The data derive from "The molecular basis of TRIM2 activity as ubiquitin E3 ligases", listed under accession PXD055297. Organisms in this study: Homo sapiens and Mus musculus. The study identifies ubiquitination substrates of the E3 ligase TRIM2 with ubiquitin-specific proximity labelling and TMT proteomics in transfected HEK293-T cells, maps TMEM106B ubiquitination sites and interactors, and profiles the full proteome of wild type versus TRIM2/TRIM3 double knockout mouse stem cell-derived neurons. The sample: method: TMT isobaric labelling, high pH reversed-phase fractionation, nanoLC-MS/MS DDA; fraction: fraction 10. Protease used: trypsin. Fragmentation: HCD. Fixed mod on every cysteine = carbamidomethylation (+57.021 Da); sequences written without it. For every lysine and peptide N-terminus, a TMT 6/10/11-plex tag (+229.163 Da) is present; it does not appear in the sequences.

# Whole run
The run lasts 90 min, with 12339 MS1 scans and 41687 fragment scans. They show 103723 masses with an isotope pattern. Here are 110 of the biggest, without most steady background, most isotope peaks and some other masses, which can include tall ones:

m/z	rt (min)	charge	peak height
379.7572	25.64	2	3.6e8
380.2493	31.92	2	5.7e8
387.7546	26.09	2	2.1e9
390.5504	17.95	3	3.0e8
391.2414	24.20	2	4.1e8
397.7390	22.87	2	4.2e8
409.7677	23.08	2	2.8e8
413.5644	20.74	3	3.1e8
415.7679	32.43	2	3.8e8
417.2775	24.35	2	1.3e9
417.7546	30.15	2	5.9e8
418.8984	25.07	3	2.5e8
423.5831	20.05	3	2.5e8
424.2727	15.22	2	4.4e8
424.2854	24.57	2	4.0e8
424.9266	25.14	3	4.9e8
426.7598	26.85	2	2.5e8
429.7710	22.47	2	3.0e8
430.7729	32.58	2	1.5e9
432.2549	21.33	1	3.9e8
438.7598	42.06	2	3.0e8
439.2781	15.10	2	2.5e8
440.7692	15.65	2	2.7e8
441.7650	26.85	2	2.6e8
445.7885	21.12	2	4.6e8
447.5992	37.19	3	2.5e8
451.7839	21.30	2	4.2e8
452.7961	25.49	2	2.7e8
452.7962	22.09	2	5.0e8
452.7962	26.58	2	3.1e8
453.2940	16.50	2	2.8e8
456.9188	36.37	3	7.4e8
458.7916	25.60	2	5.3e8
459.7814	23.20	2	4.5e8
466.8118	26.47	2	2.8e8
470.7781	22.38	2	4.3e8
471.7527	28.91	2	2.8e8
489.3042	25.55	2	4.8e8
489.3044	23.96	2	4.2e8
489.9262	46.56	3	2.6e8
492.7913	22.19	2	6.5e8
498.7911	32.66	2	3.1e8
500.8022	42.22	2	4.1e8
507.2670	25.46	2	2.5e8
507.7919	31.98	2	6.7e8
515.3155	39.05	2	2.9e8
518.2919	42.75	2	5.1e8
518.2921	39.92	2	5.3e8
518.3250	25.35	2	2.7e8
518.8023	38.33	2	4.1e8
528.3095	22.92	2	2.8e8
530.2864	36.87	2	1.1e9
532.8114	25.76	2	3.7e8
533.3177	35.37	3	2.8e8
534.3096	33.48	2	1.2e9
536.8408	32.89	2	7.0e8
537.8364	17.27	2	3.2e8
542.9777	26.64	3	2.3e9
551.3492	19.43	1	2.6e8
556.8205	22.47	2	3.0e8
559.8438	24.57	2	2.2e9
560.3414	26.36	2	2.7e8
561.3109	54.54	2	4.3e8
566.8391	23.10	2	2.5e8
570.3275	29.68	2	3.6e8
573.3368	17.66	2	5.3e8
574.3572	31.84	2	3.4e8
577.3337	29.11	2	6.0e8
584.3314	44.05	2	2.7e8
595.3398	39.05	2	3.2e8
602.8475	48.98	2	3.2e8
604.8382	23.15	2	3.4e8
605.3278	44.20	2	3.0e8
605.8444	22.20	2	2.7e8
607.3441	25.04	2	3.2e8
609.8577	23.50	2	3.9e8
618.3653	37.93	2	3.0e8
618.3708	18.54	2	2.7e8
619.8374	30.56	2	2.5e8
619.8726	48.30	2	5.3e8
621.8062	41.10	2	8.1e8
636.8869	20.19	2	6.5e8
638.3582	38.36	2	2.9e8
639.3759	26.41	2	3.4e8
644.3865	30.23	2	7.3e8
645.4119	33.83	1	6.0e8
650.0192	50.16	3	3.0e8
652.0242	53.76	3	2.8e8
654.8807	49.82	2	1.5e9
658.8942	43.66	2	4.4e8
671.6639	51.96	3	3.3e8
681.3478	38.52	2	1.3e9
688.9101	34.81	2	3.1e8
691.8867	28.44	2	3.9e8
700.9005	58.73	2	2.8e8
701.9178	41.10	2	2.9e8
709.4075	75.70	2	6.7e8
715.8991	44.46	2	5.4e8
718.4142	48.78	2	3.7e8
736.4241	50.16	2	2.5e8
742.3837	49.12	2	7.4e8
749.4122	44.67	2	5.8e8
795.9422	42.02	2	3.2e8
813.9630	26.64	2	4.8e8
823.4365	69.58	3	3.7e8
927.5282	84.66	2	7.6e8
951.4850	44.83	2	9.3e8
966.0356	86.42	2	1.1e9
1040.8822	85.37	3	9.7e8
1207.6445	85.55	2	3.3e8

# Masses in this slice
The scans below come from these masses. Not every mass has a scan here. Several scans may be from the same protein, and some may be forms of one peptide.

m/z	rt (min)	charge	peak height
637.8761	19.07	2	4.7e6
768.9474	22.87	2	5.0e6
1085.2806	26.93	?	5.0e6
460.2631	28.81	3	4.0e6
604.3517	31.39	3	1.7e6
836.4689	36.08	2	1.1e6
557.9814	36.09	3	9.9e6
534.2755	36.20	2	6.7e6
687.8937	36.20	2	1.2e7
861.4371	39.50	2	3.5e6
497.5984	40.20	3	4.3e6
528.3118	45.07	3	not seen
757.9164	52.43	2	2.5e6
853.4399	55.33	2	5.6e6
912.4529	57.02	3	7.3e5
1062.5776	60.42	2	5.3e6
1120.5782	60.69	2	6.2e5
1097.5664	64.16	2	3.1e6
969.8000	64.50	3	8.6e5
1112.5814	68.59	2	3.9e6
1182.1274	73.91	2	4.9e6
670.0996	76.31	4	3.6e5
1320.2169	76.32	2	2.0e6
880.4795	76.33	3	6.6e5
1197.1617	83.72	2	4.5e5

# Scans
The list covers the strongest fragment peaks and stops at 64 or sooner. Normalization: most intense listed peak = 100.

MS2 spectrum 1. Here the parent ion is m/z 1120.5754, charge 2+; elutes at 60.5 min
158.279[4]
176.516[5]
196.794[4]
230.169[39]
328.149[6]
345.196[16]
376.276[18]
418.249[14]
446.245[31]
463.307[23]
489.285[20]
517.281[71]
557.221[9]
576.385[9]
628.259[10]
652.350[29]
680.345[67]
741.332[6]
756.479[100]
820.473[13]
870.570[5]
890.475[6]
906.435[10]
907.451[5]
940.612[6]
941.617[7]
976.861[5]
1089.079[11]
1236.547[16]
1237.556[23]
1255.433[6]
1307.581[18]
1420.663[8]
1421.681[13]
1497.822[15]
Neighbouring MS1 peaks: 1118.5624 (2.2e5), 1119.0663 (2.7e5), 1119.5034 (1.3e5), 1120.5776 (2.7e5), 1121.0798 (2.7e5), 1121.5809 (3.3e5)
Fragment matches:
376.276	y1
463.307	y2
576.385	y3
820.473	y5
345.196	b1
446.245	b2
517.281	b3
680.345	b4
906.435	b6
1236.547	b9
1307.581	b10
1420.663	b11
756.479	y5-CH4SO
418.249	a2
489.285	a3
652.350	a4
328.149	int. PET
557.221	int. PETND
628.259	int. PETNDA
230.169	cleaved tag
1237.556	b9 isotope
Top candidate: DTAYPETNDAIPM(ox)ISK [0.99]

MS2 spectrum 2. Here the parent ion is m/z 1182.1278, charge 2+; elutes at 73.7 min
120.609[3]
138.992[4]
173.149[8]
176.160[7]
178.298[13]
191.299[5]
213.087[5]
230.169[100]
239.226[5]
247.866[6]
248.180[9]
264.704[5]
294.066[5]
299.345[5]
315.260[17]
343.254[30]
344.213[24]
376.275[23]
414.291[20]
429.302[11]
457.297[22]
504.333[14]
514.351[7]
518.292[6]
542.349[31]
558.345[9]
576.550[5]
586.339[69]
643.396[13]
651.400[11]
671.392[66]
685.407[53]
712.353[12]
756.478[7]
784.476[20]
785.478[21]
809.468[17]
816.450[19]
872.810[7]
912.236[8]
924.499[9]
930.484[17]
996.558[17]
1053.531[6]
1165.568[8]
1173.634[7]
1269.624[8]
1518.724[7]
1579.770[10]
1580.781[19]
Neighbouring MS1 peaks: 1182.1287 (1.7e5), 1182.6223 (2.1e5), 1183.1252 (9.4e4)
Fragment matches:
376.275	y1
504.333	y2
651.400	y3
809.468	y5
924.499	y6
1053.531	y7
1579.770	y12
343.254	b1
414.291	b2
542.349	b3
671.392	b4
784.476	b5
996.558	b7
315.260	a1
514.351	a3
643.396	a4
756.478	a5
230.169	cleaved tag
1580.781	y12 isotope
Top candidate: LAQELPDVTNEDSAFQK [0.99]

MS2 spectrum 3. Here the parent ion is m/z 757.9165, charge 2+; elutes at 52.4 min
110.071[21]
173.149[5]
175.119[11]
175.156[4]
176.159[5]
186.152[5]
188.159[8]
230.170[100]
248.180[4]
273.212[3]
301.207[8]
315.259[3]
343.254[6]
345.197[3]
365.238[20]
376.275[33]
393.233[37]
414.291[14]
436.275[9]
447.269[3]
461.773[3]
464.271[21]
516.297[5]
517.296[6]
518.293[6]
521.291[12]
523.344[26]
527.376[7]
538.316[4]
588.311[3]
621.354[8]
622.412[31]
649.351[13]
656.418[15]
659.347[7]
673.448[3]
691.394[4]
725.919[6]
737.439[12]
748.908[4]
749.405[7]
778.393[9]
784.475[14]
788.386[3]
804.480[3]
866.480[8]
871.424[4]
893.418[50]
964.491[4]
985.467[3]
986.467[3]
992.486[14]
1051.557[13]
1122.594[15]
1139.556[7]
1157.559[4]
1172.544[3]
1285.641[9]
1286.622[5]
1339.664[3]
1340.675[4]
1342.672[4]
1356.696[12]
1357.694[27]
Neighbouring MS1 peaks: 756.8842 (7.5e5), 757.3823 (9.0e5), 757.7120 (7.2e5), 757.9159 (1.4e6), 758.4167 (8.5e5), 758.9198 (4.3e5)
Fragment matches:
376.275	y1
523.344	y2
622.412	y3
737.439	y4
866.480	y5
1051.557	y7
1122.594	y8
393.233	b1
464.271	b2
521.291	b3
649.351	b4
778.393	b5
893.418	b6
992.486	b7
1139.556	b8
365.238	a1
436.275	a2
621.354	a4
964.491	a7
748.908	parent-H2O^2+
749.405	parent-NH3^2+
230.170	cleaved tag
Top candidate: YAGQEDVFK [0.99]
Likely co-fragmented peptide: LALEQHNWNM(ox)EAAVQDR (3+), giving y1 175.119, b2 414.291, b3 527.376, y5 588.311, b4 656.418, y6 659.347, b5 784.475, y7 788.386

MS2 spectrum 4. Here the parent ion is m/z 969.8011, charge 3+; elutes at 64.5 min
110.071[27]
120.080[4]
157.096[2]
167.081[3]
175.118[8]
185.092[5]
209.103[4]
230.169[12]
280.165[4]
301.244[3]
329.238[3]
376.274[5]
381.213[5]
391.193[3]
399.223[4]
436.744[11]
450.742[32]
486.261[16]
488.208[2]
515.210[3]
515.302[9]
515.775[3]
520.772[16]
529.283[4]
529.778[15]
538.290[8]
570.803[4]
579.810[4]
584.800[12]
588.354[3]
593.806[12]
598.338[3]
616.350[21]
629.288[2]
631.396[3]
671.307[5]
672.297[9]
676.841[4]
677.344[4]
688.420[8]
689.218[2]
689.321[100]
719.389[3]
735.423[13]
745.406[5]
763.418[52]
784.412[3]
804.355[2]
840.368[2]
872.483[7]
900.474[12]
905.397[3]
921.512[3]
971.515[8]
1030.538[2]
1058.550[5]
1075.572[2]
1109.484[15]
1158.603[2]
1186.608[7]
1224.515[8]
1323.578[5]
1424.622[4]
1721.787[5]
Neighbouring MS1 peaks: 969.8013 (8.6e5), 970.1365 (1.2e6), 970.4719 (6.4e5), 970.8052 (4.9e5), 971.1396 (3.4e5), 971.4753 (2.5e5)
Fragment matches:
175.118	y1
391.193	y3
689.321	y6
804.355	y7
905.397	y8
1109.484	y10
1224.515	y11
1323.578	y12
1424.622	y13
1721.787	y16
329.238	b1
515.302	b3
616.350	b4
763.418	b5
900.474	b6
450.742	b6^2+
971.515	b7
486.261	b7^2+
1058.550	b8
529.778	b8^2+
1186.608	b9
593.806	b9^2+
488.208	y4-NH3
671.307	y6-H2O
672.297	y6-NH3
598.338	b4-H2O
745.406	b5-H2O
520.772	b8-H2O^2+
584.800	b9-H2O^2+
676.841	b11-H2O^2+
301.244	a1
588.354	a4
735.423	a5
872.483	a6
1158.603	a9
157.096	int. PS-CO
167.081	int. PS-H2O
185.092	int. PS
209.103	int. HA
399.223	int. PSLT
515.210	int. PSNSE
110.071	imm(H)
120.080	imm(F)
230.169	cleaved tag
677.344	b11-H2O^2+ isotope
Top candidate: VGETFHASQPSLTVDGFTDPSNSER [0.99]

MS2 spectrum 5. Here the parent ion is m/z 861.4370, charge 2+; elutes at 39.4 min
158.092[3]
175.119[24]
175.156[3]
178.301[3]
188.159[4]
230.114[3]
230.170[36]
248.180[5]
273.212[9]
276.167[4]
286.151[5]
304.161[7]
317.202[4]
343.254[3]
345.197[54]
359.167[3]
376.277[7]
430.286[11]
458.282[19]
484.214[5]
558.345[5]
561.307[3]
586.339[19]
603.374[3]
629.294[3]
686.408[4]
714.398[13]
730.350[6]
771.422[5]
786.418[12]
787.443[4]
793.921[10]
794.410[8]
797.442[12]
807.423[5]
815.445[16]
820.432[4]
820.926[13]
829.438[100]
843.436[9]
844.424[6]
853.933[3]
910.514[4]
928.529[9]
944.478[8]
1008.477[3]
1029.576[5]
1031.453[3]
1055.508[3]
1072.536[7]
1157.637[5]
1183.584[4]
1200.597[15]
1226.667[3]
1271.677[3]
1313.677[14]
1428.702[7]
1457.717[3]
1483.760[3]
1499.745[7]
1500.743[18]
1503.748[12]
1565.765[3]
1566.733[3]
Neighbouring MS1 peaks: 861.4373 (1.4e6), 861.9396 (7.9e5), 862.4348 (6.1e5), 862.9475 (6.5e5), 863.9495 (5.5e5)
Fragment matches:
175.119	y1
304.161	y2
1008.477	y8
345.197	b1
458.282	b2
586.339	b3
714.398	b4
815.445	b5
928.529	b6
1029.576	b7
1157.637	b8
1271.677	b9
158.092	y1-NH3
286.151	y2-H2O
730.350	y6-CH4SO
843.436	y7-CH4SO
944.478	y8-CH4SO
1072.536	y9-CH4SO
1200.597	y10-CH4SO
1313.677	y11-CH4SO
797.442	b5-H2O
910.514	b6-H2O
1483.760	b11-CH4SO
317.202	a1
430.286	a2
558.345	a3
686.408	a4
829.438	parent-CH4SO^2+
230.170	cleaved tag
Top candidate: DIQQTLTQNM(ox)ER [0.99]

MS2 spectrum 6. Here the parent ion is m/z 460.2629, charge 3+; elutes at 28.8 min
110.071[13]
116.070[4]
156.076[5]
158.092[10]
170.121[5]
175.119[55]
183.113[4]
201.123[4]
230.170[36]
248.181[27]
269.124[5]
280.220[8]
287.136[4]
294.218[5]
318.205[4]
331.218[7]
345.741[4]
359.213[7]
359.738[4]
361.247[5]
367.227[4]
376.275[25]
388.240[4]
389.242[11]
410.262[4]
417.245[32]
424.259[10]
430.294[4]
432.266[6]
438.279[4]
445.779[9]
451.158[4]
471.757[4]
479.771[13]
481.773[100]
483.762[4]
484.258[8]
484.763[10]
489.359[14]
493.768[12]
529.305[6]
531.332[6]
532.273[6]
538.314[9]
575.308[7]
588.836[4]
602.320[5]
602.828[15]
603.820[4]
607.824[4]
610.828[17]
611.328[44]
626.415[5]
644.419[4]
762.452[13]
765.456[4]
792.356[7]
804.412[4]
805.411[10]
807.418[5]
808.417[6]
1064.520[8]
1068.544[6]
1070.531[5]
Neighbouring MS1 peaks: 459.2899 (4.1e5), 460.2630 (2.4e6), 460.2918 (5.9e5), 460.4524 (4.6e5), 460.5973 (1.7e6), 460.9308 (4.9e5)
Fragment matches:
175.119	y1
417.245	y3
532.273	y4
792.356	y6
294.218	b1^2+
359.738	b2^2+
424.259	b3^2+
481.773	b4^2+
538.314	b5^2+
158.092	y1-NH3
287.136	y2-NH3
529.305	b5-H2O^2+
230.170	cleaved tag
Top candidate: KMEDIER [0.99]

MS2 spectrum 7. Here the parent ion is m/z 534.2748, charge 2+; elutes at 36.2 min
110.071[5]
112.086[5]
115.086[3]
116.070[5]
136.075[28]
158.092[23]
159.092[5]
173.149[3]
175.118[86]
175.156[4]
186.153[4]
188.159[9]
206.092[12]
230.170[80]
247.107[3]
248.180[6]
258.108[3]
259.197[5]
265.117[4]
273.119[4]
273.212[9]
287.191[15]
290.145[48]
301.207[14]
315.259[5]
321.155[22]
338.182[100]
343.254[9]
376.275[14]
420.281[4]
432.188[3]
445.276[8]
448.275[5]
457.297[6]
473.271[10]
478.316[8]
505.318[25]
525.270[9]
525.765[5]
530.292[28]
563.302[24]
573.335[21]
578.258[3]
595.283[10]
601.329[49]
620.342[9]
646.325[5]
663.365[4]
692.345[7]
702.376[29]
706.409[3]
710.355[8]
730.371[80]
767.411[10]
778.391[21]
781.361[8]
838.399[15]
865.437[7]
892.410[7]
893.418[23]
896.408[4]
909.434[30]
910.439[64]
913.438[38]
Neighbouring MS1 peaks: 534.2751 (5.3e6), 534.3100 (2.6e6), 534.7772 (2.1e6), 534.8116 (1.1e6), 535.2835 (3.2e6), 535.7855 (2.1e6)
Fragment matches:
175.118	y1
338.182	y2
595.283	y5
781.361	y6
287.191	b1
473.271	b2
530.292	b3
601.329	b4
730.371	b5
158.092	y1-NH3
321.155	y2-NH3
578.258	y5-NH3
259.197	a1
445.276	a2
573.335	a4
702.376	a5
525.270	parent-H2O^2+
525.765	parent-NH3^2+
258.108	int. GAE
112.086	imm(R-NH3)
136.075	imm(Y)
159.092	imm(W)
230.170	cleaved tag
Top candidate: GWGAEYR [0.99]

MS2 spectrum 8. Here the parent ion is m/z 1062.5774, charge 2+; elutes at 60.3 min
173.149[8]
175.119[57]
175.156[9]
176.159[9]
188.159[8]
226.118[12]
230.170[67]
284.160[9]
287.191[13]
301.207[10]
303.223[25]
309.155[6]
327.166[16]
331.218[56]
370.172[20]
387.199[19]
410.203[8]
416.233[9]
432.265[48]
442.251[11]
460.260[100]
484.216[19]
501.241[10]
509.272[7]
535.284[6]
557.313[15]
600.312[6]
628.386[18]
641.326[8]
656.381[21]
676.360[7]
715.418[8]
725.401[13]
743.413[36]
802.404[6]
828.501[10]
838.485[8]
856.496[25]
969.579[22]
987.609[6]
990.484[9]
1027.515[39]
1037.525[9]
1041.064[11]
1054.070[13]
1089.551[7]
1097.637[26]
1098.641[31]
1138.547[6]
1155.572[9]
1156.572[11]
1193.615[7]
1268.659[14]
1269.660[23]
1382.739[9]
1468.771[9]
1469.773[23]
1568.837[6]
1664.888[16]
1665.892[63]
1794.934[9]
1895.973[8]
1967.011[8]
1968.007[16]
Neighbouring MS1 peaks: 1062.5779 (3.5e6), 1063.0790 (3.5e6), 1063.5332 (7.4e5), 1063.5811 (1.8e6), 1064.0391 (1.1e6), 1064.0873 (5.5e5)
Fragment matches:
175.119	y1
387.199	y3
501.241	y4
600.312	y5
802.404	y7
1027.515	y9
1155.572	y10
1268.659	y11
1468.771	y13
1664.888	y15
331.218	b1
460.260	b2
557.313	b3
656.381	b4
743.413	b5
856.496	b6
969.579	b7
1097.637	b8
370.172	y3-NH3
484.216	y4-NH3
1138.547	y10-NH3
442.251	b2-H2O
725.401	b5-H2O
838.485	b6-H2O
303.223	a1
432.265	a2
628.386	a4
715.418	a5
828.501	a6
1054.070	parent-NH3^2+
226.118	int. QP
284.160	int. PVS
309.155	int. PQT-H2O
327.166	int. PQT
641.326	int. PQTTVN
230.170	cleaved tag
1098.641	b8 isotope
1156.572	y10 isotope
Top candidate: TEPVSILQPQTTVNPDR [0.99]
Likely co-fragmented peptide: AFNNAGEGVPLYESATTR (2+), giving y5 535.284, b4 676.360, b8 990.484, y9 1037.525, b9 1089.551, y11 1193.615

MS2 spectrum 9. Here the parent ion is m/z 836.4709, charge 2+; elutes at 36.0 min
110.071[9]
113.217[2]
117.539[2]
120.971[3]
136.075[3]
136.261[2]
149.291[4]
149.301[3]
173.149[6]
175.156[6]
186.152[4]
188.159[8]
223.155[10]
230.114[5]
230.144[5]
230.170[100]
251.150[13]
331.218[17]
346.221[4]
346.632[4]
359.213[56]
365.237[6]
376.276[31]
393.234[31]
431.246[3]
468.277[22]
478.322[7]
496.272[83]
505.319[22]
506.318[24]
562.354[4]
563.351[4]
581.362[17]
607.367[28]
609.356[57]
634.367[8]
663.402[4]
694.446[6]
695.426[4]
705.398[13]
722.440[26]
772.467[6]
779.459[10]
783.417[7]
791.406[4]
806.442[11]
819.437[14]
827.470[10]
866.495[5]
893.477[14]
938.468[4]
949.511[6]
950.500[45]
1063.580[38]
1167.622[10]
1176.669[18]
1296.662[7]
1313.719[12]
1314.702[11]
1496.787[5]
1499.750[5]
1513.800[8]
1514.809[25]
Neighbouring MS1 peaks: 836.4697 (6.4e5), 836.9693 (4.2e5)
Fragment matches:
376.276	y1
505.319	y2
634.367	y3
705.398	y4
806.442	y5
893.477	y6
950.500	y7
1063.580	y8
1176.669	y9
1313.719	y10
359.213	b1
496.272	b2
609.356	b3
722.440	b4
779.459	b5
866.495	b6
1167.622	b9
1296.662	b10
331.218	a1
468.277	a2
581.362	a3
694.446	a4
827.470	parent-H2O^2+
223.155	int. HL-CO
251.150	int. HL
110.071	imm(H)
230.170	cleaved tag
Top candidate: EHLLGSTAEEK [0.99]

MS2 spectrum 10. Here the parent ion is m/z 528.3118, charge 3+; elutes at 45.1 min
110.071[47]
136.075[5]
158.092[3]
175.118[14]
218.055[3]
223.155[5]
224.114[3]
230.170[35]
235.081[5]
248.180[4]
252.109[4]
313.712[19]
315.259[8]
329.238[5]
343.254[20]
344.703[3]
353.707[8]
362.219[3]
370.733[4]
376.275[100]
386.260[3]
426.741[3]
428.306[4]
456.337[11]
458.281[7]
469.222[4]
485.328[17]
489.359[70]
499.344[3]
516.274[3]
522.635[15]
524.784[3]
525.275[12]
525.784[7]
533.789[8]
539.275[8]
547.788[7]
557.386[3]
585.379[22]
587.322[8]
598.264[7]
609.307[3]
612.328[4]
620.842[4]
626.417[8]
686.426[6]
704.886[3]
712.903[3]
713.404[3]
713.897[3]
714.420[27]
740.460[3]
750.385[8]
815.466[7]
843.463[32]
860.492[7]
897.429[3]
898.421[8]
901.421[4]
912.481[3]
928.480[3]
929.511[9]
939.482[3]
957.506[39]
Fragment matches:
376.275	y1
489.359	y2
626.417	y3
313.712	y3^2+
740.460	y4
370.733	y4^2+
620.842	y8^2+
343.254	b1
456.337	b2
585.379	b3
714.420	b4
843.463	b5
957.506	b6
547.788	b7^2+
362.219	y4-NH3^2+
426.741	y5-NH3^2+
612.328	y8-NH3^2+
539.275	b7-NH3^2+
315.259	a1
557.386	a3
686.426	a4
815.466	a5
929.511	a6
522.635	parent-NH3^3+
224.114	int. NH-CO
252.109	int. NH
110.071	imm(H)
230.170	cleaved tag
Top candidate: ILEEENHIK [0.99]

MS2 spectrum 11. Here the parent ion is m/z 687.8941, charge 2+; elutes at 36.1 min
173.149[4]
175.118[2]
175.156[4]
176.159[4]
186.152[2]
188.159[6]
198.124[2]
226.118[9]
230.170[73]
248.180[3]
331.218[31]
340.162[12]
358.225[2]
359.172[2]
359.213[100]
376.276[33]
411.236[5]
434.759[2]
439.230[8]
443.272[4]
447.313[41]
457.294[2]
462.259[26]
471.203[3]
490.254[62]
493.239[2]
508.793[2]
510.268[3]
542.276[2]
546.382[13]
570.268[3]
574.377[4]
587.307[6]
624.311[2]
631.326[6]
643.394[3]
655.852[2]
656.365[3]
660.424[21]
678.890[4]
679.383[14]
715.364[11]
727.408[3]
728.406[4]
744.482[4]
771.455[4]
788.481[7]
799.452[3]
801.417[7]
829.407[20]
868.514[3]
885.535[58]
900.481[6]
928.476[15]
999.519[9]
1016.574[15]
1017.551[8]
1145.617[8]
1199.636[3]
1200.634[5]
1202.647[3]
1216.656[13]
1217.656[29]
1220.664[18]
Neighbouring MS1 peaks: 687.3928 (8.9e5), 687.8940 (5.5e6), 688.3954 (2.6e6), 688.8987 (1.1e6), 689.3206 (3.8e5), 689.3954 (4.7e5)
Fragment matches:
376.276	y1
447.313	y2
546.382	y3
660.424	y4
788.481	y5
885.535	y6
443.272	y6^2+
1016.574	y7
508.793	y7^2+
359.213	b1
490.254	b2
587.307	b3
715.364	b4
829.407	b5
928.476	b6
999.519	b7
643.394	y4-NH3
771.455	y5-NH3
868.514	y6-NH3
434.759	y6-NH3^2+
331.218	a1
462.259	a2
801.417	a5
900.481	a6
678.890	parent-H2O^2+
679.383	parent-NH3^2+
198.124	int. PQ-CO
226.118	int. PQ
340.162	int. PQN
439.230	int. PQNV
471.203	int. MPQN
510.268	int. PQNVA
230.170	cleaved tag
Top candidate: EMPQNVAK [0.99]

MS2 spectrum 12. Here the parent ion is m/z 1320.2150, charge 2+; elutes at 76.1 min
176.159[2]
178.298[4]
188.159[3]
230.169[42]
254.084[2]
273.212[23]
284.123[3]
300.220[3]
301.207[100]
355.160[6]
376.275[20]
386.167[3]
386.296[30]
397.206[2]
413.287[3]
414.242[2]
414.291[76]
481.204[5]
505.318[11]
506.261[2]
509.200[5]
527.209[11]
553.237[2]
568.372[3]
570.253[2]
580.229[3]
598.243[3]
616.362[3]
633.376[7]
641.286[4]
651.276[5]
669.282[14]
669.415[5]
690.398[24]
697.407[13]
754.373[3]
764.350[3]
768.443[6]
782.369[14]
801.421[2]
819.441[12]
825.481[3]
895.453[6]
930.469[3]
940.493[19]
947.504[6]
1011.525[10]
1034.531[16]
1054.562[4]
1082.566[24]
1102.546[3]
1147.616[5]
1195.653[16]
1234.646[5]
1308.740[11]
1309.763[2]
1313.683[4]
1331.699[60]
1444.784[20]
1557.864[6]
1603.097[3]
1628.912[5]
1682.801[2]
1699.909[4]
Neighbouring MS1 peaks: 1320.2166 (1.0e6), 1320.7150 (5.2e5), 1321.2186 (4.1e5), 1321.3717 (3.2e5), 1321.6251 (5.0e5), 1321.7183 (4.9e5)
Fragment matches:
376.275	y1
505.318	y2
633.376	y3
690.398	y4
819.441	y5
947.504	y6
1034.531	y7
1147.616	y8
1234.646	y9
1331.699	y10
1444.784	y11
1557.864	y12
1628.912	y13
301.207	b1
414.291	b2
697.407	b5
768.443	b6
940.493	b8
1011.525	b9
1082.566	b10
1195.653	b11
1308.740	b12
930.469	y6-NH3
1313.683	y10-H2O
273.212	a1
386.296	a2
669.415	a5
284.123	int. PGE
355.160	int. PGEA
397.206	int. IPGE
527.209	int. PGEAGD
230.169	cleaved tag
Top candidate: AIPGEAGDAAILPSLSQEGQEK [0.99]

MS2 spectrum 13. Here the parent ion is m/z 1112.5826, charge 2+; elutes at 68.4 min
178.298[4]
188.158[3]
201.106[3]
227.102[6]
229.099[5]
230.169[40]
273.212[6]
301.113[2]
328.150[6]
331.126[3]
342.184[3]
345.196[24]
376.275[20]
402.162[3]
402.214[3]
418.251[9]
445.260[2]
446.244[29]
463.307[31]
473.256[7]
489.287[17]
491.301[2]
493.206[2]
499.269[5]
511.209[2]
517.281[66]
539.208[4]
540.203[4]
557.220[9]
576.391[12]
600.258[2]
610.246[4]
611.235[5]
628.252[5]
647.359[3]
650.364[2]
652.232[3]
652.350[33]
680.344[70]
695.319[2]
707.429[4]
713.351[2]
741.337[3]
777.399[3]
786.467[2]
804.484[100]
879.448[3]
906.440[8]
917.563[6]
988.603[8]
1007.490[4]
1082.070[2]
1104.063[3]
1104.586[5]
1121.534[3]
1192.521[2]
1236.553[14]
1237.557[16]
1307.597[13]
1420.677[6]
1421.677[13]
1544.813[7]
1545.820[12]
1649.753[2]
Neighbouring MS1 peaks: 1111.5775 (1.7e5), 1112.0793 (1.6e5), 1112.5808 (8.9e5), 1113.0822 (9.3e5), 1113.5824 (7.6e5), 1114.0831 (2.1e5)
Relative to scan 1, this peptide measures about 15.99 Da lighter. The peaks in common include that scan's b4, b6, b9, b10, b11, y1, y2 and y3. Shifted by that mass: that scan's y5 to 804.484.
Fragment matches:
376.275	y1
463.307	y2
576.391	y3
707.429	y4
804.484	y5
917.563	y6
988.603	y7
1544.813	y12
345.196	b1
446.244	b2
517.281	b3
680.344	b4
777.399	b5
906.440	b6
1007.490	b7
1121.534	b8
1236.553	b9
1307.597	b10
1420.677	b11
786.467	y5-H2O
499.269	b3-H2O
418.251	a2
489.287	a3
652.350	a4
1104.063	parent-NH3^2+
201.106	int. PM-CO
227.102	int. PE
229.099	int. PM
301.113	int. NDA
328.150	int. PET
331.126	int. TND
342.184	int. IPM
402.162	int. TNDA
557.220	int. PETND
628.252	int. PETNDA
230.169	cleaved tag
1237.557	b9 isotope
Top candidate: DTAYPETNDAIPMISK [0.99]

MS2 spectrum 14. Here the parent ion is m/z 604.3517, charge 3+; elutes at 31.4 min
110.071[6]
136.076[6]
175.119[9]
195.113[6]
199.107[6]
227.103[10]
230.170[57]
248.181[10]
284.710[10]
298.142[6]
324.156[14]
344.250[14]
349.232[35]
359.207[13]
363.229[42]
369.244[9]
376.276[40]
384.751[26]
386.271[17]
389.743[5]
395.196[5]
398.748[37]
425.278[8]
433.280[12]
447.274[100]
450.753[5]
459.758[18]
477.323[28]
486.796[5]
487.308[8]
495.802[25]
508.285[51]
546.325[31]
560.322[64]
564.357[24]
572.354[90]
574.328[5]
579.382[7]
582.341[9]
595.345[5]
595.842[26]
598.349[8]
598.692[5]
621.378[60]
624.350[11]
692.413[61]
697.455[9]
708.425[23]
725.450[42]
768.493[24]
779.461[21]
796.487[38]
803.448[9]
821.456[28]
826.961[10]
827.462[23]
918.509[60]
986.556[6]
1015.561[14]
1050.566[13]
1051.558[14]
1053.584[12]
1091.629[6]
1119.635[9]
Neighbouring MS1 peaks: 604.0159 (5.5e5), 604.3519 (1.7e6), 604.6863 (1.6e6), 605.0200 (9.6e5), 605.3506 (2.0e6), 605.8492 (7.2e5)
Fragment matches:
376.276	y1
477.323	y2
564.357	y3
621.378	y4
692.413	y5
821.456	y6
918.509	y7
459.758	y7^2+
1015.561	y8
508.285	y8^2+
386.271	b1
725.450	b4
363.229	b4^2+
796.487	b5
398.748	b5^2+
447.274	b6^2+
495.802	b7^2+
1119.635	b8
560.322	b8^2+
595.842	b9^2+
624.350	b10^2+
803.448	y6-H2O
450.753	y7-H2O^2+
579.382	b3-NH3
708.425	b4-NH3
779.461	b5-NH3
389.743	b5-H2O^2+
486.796	b7-H2O^2+
697.455	a4
768.493	a5
598.349	parent-H2O^3+
195.113	int. PP
199.107	int. PE-CO
227.103	int. PE
298.142	int. EAP
324.156	int. PPE
395.196	int. EAPP
230.170	cleaved tag
Top candidate: RPLEAPPEAGSTK [0.99]

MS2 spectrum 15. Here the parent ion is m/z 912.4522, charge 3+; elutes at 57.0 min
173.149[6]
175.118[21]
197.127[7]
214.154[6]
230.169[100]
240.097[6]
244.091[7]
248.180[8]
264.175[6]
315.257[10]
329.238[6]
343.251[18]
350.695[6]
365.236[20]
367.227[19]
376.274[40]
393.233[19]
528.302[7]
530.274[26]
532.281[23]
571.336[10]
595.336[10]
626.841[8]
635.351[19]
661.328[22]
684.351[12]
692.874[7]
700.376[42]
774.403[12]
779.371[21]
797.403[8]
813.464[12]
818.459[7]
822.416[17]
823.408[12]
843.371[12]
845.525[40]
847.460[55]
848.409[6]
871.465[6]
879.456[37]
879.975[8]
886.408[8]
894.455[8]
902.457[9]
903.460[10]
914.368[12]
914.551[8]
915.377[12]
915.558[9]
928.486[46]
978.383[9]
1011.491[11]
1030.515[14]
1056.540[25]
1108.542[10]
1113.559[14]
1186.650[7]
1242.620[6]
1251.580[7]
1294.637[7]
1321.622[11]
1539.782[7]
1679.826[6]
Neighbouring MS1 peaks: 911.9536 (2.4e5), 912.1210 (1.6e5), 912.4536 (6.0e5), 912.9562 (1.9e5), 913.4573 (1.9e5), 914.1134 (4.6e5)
Fragment matches:
175.118	y1
532.281	y4
661.328	y5
774.403	y6
902.457	y7
1030.515	y8
343.251	b1
571.336	b3
700.376	b4
813.464	b5
928.486	b6
1056.540	b7
1113.559	y9-CH4SO
315.257	a1
230.169	cleaved tag
Top candidate: INNEIDQLM(ox)NQM(ox)QQIETQQR [0.90]

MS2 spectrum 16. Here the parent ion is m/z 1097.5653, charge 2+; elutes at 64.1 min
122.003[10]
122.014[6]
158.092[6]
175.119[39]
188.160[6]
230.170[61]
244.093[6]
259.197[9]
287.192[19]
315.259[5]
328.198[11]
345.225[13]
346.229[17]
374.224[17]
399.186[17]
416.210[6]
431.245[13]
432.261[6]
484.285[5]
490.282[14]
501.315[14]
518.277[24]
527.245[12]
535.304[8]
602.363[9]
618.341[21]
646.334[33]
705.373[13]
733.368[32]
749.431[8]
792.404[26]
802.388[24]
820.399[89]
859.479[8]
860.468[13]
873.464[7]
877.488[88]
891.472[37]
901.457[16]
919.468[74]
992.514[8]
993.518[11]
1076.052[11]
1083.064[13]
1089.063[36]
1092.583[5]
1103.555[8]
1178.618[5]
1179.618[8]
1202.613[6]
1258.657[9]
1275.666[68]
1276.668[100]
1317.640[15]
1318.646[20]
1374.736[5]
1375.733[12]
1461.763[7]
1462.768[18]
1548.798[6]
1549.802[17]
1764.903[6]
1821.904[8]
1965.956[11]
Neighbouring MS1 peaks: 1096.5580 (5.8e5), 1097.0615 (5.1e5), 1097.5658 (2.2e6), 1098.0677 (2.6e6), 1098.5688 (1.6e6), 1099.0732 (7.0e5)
Fragment matches:
175.119	y1
345.225	y3
501.315	y5
602.363	y6
749.431	y7
877.488	y8
992.514	y9
1178.618	y11
1275.666	y12
1374.736	y13
1461.763	y14
1548.798	y15
287.192	b1
374.224	b2
431.245	b3
518.277	b4
646.334	b5
733.368	b6
820.399	b7
919.468	b8
1103.555	b10
1202.613	b11
1317.640	b12
158.092	y1-NH3
328.198	y3-NH3
484.285	y5-NH3
859.479	y8-H2O
860.468	y8-NH3
802.388	b7-H2O
901.457	b8-H2O
259.197	a1
346.229	a2
490.282	a4
618.341	a5
705.373	a6
792.404	a7
891.472	a8
1089.063	parent-NH3^2+
244.093	int. DQ
399.186	int. PSVD
527.245	int. PSVDQ
230.170	cleaved tag
1276.668	y12 isotope
1318.646	b12 isotope
Top candidate: GSGSQSSVPSVDQFTGVGIR [0.99]

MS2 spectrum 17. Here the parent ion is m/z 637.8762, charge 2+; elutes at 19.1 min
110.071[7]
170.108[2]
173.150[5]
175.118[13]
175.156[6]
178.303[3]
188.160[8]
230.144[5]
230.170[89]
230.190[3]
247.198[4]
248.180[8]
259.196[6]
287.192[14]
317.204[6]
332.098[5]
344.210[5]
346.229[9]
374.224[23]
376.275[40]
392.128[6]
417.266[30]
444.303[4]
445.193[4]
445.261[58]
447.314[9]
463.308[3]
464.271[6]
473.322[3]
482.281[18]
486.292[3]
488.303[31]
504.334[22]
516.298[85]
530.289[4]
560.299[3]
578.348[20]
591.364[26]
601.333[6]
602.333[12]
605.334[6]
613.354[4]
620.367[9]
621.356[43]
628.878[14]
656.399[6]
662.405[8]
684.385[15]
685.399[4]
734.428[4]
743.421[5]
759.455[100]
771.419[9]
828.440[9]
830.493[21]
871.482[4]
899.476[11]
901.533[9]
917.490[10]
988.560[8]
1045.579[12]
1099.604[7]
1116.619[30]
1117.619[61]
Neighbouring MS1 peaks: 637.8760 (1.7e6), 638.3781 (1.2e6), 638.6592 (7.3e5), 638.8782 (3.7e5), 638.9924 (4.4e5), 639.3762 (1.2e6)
Fragment matches:
376.275	y1
447.314	y2
504.334	y3
591.364	y4
662.405	y5
759.455	y6
830.493	y7
901.533	y8
988.560	y9
287.192	b1
374.224	b2
445.261	b3
516.298	b4
613.354	b5
684.385	b6
771.419	b7
828.440	b8
899.476	b9
259.196	a1
346.229	a2
417.266	a3
488.303	a4
743.421	a7
871.482	a9
230.170	cleaved tag
Top candidate: GSAAPASGAK [0.99]

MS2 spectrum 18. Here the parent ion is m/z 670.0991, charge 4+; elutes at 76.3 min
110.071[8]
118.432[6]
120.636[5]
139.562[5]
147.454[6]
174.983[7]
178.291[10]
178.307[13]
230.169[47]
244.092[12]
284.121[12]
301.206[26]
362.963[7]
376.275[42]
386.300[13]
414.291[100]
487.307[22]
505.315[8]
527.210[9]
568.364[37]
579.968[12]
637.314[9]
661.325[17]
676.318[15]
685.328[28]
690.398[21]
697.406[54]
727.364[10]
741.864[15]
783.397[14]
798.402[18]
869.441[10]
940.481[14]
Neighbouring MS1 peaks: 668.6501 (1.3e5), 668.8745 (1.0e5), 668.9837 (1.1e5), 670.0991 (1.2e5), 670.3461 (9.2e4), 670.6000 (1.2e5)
Compared with scan 12, this peptide measures about 37.95 Da heavier. The peaks in common include that scan's b1, b2, b5, b8, y1, y2 and y4.
Fragment matches:
376.275	y1
505.315	y2
690.398	y4
685.328	y10^2+
741.864	y11^2+
798.402	y12^2+
869.441	y14^2+
301.206	b1
414.291	b2
568.364	b4
697.406	b5
940.481	b8
487.307	y2-H2O
676.318	y10-H2O^2+
386.300	a2
244.092	int. AGD
284.121	int. PGE
527.210	int. PGEAGD
230.169	cleaved tag
Top candidate: AIPGEAGDAAILPSLSQEGQEK, carrying a calcium ion in place of two protons (+37.947 Da) at an undetermined site [0.90]

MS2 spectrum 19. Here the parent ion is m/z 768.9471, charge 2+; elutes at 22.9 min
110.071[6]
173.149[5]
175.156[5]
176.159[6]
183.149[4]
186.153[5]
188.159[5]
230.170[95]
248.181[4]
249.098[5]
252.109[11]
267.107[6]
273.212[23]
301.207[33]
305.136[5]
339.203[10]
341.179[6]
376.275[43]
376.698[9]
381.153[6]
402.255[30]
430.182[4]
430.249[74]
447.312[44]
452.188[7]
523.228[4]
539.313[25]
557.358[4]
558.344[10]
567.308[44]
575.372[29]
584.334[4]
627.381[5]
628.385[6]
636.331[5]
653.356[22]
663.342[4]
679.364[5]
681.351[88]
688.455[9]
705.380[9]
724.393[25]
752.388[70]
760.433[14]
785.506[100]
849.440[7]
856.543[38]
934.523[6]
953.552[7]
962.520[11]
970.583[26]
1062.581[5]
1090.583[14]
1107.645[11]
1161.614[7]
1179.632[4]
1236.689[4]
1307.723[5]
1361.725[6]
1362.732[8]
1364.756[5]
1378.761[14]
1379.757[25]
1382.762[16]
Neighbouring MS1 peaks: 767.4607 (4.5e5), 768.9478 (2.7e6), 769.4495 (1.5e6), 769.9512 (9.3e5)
Fragment matches:
376.275	y1
447.312	y2
575.372	y3
688.455	y4
785.506	y5
856.543	y6
970.583	y7
1107.645	y8
1236.689	y9
301.207	b1
430.249	b2
567.308	b3
681.351	b4
752.388	b5
376.698	b5^2+
849.440	b6
962.520	b7
1090.583	b8
1161.614	b9
557.358	y3-H2O
558.344	y3-NH3
953.552	y7-NH3
663.342	b4-H2O
273.212	a1
402.255	a2
539.313	a3
653.356	a4
724.393	a5
934.523	a7
1062.581	a8
760.433	parent-NH3^2+
249.098	int. EH-H2O
252.109	int. HN
267.107	int. EH
339.203	int. PLQ
381.153	int. EHN
452.188	int. EHNA
110.071	imm(H)
230.170	cleaved tag
Top candidate: AEHNAPLQAK [0.99]

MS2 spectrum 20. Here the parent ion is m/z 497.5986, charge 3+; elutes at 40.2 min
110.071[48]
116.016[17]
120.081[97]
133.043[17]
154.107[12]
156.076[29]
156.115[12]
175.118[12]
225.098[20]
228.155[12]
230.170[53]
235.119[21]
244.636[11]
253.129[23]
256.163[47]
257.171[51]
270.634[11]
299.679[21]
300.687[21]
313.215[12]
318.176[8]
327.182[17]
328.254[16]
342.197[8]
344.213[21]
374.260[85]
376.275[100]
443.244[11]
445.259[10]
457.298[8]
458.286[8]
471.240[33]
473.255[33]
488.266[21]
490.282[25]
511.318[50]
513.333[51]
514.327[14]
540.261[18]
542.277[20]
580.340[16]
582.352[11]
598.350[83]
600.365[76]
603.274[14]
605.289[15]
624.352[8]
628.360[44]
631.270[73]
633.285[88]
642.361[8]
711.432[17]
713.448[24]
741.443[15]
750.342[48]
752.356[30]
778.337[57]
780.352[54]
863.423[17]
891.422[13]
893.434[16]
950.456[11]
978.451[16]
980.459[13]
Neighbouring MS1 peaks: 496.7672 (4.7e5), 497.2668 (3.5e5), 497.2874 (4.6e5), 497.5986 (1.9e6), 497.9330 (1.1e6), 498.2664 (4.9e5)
Fragment matches: none
Top candidate: not identified

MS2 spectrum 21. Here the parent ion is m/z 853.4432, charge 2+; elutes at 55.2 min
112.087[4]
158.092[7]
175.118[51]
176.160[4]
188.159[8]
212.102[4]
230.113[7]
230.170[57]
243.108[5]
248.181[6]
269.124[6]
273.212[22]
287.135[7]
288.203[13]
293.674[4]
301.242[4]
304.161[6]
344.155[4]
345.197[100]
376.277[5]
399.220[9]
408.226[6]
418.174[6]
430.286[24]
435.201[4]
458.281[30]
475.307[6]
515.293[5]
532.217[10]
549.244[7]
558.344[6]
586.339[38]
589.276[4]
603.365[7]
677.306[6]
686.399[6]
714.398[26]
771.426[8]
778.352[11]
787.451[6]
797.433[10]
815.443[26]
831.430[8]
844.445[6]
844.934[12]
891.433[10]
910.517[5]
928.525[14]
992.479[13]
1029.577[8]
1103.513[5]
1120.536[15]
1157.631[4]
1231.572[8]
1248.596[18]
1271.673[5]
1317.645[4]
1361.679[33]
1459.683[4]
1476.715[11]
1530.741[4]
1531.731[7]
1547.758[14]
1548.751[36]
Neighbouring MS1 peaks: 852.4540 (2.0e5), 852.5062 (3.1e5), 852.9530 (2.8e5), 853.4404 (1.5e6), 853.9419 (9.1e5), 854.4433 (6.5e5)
Against scan 5, this peptide measures about 15.99 Da lighter. Shared peaks include that scan's b4, b5, b6, b7, b8, b9, y1 and y2. Shifted by that mass: scan 5's y8 to 992.479.
Fragment matches:
175.118	y1
304.161	y2
435.201	y3
549.244	y4
677.306	y5
778.352	y6
891.433	y7
992.479	y8
1120.536	y9
1248.596	y10
1361.679	y11
345.197	b1
458.281	b2
586.339	b3
714.398	b4
815.443	b5
928.525	b6
1029.577	b7
1157.631	b8
1271.673	b9
158.092	y1-NH3
287.135	y2-NH3
418.174	y3-NH3
532.217	y4-NH3
1103.513	y9-NH3
1231.572	y10-NH3
797.433	b5-H2O
910.517	b6-H2O
430.286	a2
558.344	a3
686.399	a4
787.451	a5
844.934	parent-NH3^2+
212.102	int. QT-H2O
230.113	int. QT
243.108	int. QN
344.155	int. TQN
112.087	imm(R-NH3)
230.170	cleaved tag
Top candidate: DIQQTLTQNMER [0.99]

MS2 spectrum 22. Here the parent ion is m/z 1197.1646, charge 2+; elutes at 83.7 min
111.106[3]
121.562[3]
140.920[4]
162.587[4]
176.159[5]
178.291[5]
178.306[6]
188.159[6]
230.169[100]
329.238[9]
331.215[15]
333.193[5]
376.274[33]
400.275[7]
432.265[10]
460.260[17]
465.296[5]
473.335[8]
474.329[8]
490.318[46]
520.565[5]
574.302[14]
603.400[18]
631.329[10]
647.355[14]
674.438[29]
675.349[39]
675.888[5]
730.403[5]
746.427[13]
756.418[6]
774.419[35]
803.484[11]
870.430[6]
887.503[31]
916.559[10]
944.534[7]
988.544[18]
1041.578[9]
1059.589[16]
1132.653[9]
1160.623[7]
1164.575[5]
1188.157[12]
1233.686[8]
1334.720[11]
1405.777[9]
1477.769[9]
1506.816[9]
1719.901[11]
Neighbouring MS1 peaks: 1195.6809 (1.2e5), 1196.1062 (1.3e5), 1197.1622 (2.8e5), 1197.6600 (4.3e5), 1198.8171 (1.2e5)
Fragment matches:
376.274	y1
490.318	y2
603.400	y3
674.438	y4
803.484	y5
916.559	y6
1132.653	y8
1233.686	y9
1334.720	y10
1405.777	y11
1506.816	y12
331.215	b1
460.260	b2
574.302	b4
675.349	b5
774.419	b6
887.503	b7
988.544	b8
1059.589	b9
1160.623	b10
1477.769	b13
1719.901	b15
756.418	b6-H2O
1041.578	b9-H2O
432.265	a2
647.355	a5
746.427	a6
1188.157	parent-H2O^2+
230.169	cleaved tag
Top candidate: TEGGTVLTATTSELEAINK [0.99]

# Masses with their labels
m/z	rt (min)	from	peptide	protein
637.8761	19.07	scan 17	GSAAPASGAK	Xxylt1
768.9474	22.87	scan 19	AEHNAPLQAK	Xxylt1
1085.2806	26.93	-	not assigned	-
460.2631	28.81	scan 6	KMEDIER	Smc3
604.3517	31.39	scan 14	RPLEAPPEAGSTK	Nova1
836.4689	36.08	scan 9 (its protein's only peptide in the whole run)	EHLLGSTAEEK	Eef1e1 (rests on one peptide)
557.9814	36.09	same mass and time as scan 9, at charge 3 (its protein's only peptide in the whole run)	EHLLGSTAEEK	Eef1e1 (rests on one peptide)
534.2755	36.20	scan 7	GWGAEYR	Smad2 (or a close relative)
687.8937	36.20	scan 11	EMPQNVAK	Nova1
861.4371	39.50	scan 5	DIQQTLTQNM(ox)ER	Xpo5
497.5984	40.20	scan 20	not assigned	-
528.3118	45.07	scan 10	ILEEENHIK	Xpo5
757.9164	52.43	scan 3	YAGQEDVFK	Kif13b
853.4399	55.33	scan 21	DIQQTLTQNMER	Xpo5
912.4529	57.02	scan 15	INNEIDQLM(ox)NQM(ox)QQIETQQR	Smc3
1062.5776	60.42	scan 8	TEPVSILQPQTTVNPDR	Nova1
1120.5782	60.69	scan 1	DTAYPETNDAIPM(ox)ISK	Smc3
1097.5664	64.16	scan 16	GSGSQSSVPSVDQFTGVGIR	Smc3
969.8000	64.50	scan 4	VGETFHASQPSLTVDGFTDPSNSER	Smad2
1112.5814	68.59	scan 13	DTAYPETNDAIPMISK	Smc3
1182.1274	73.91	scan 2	LAQELPDVTNEDSAFQK	Rmdn3
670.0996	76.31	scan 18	AIPGEAGDAAILPSLSQEGQEK plus a calcium ion in place of two protons (+37.947 Da), site not determined	Rmdn3
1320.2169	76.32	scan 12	AIPGEAGDAAILPSLSQEGQEK	Rmdn3
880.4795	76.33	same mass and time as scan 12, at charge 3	AIPGEAGDAAILPSLSQEGQEK	Rmdn3
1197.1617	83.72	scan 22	TEGGTVLTATTSELEAINK	Smc3

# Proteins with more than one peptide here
- Scans 1, 6, 13, 15, 16 and 22: 5 peptides of Structural maintenance of chromosomes protein 3 (Smc3, Q9CW03). These scans cover residues 266-272, 597-612, 707-726, 853-871 and 1080-1099 of its 1217 residues.
- Scans 2, 12 and 18: 2 peptides of Regulator of microtubule dynamics protein 3 (Rmdn3, Q3UJU9). These scans cover residues 68-89 and 444-460 of its 470 residues.
- Scans 4 and 7: 2 peptides of Mothers against decapentaplegic homolog 2 (Smad2, Q62432). These scans cover residues 286-310 and 421-427 of its 467 residues. 1 of the peptides could also come from a close relative.
- Scans 5, 10 and 21: 2 peptides of Exportin-5 (Xpo5, Q924C1). These scans cover residues 105-113 and 177-188 of its 1204 residues.
- Scans 8, 11 and 14: 3 peptides of RNA-binding protein Nova-1 (Nova1, Q9JKN6). These scans cover residues 28-40 and 122-146 of its 507 residues.
- Scans 17 and 19: 2 peptides of Xyloside xylosyltransferase 1 (Xxylt1, Q3U4G3). These scans cover residues 75-84 and 107-116 of its 392 residues.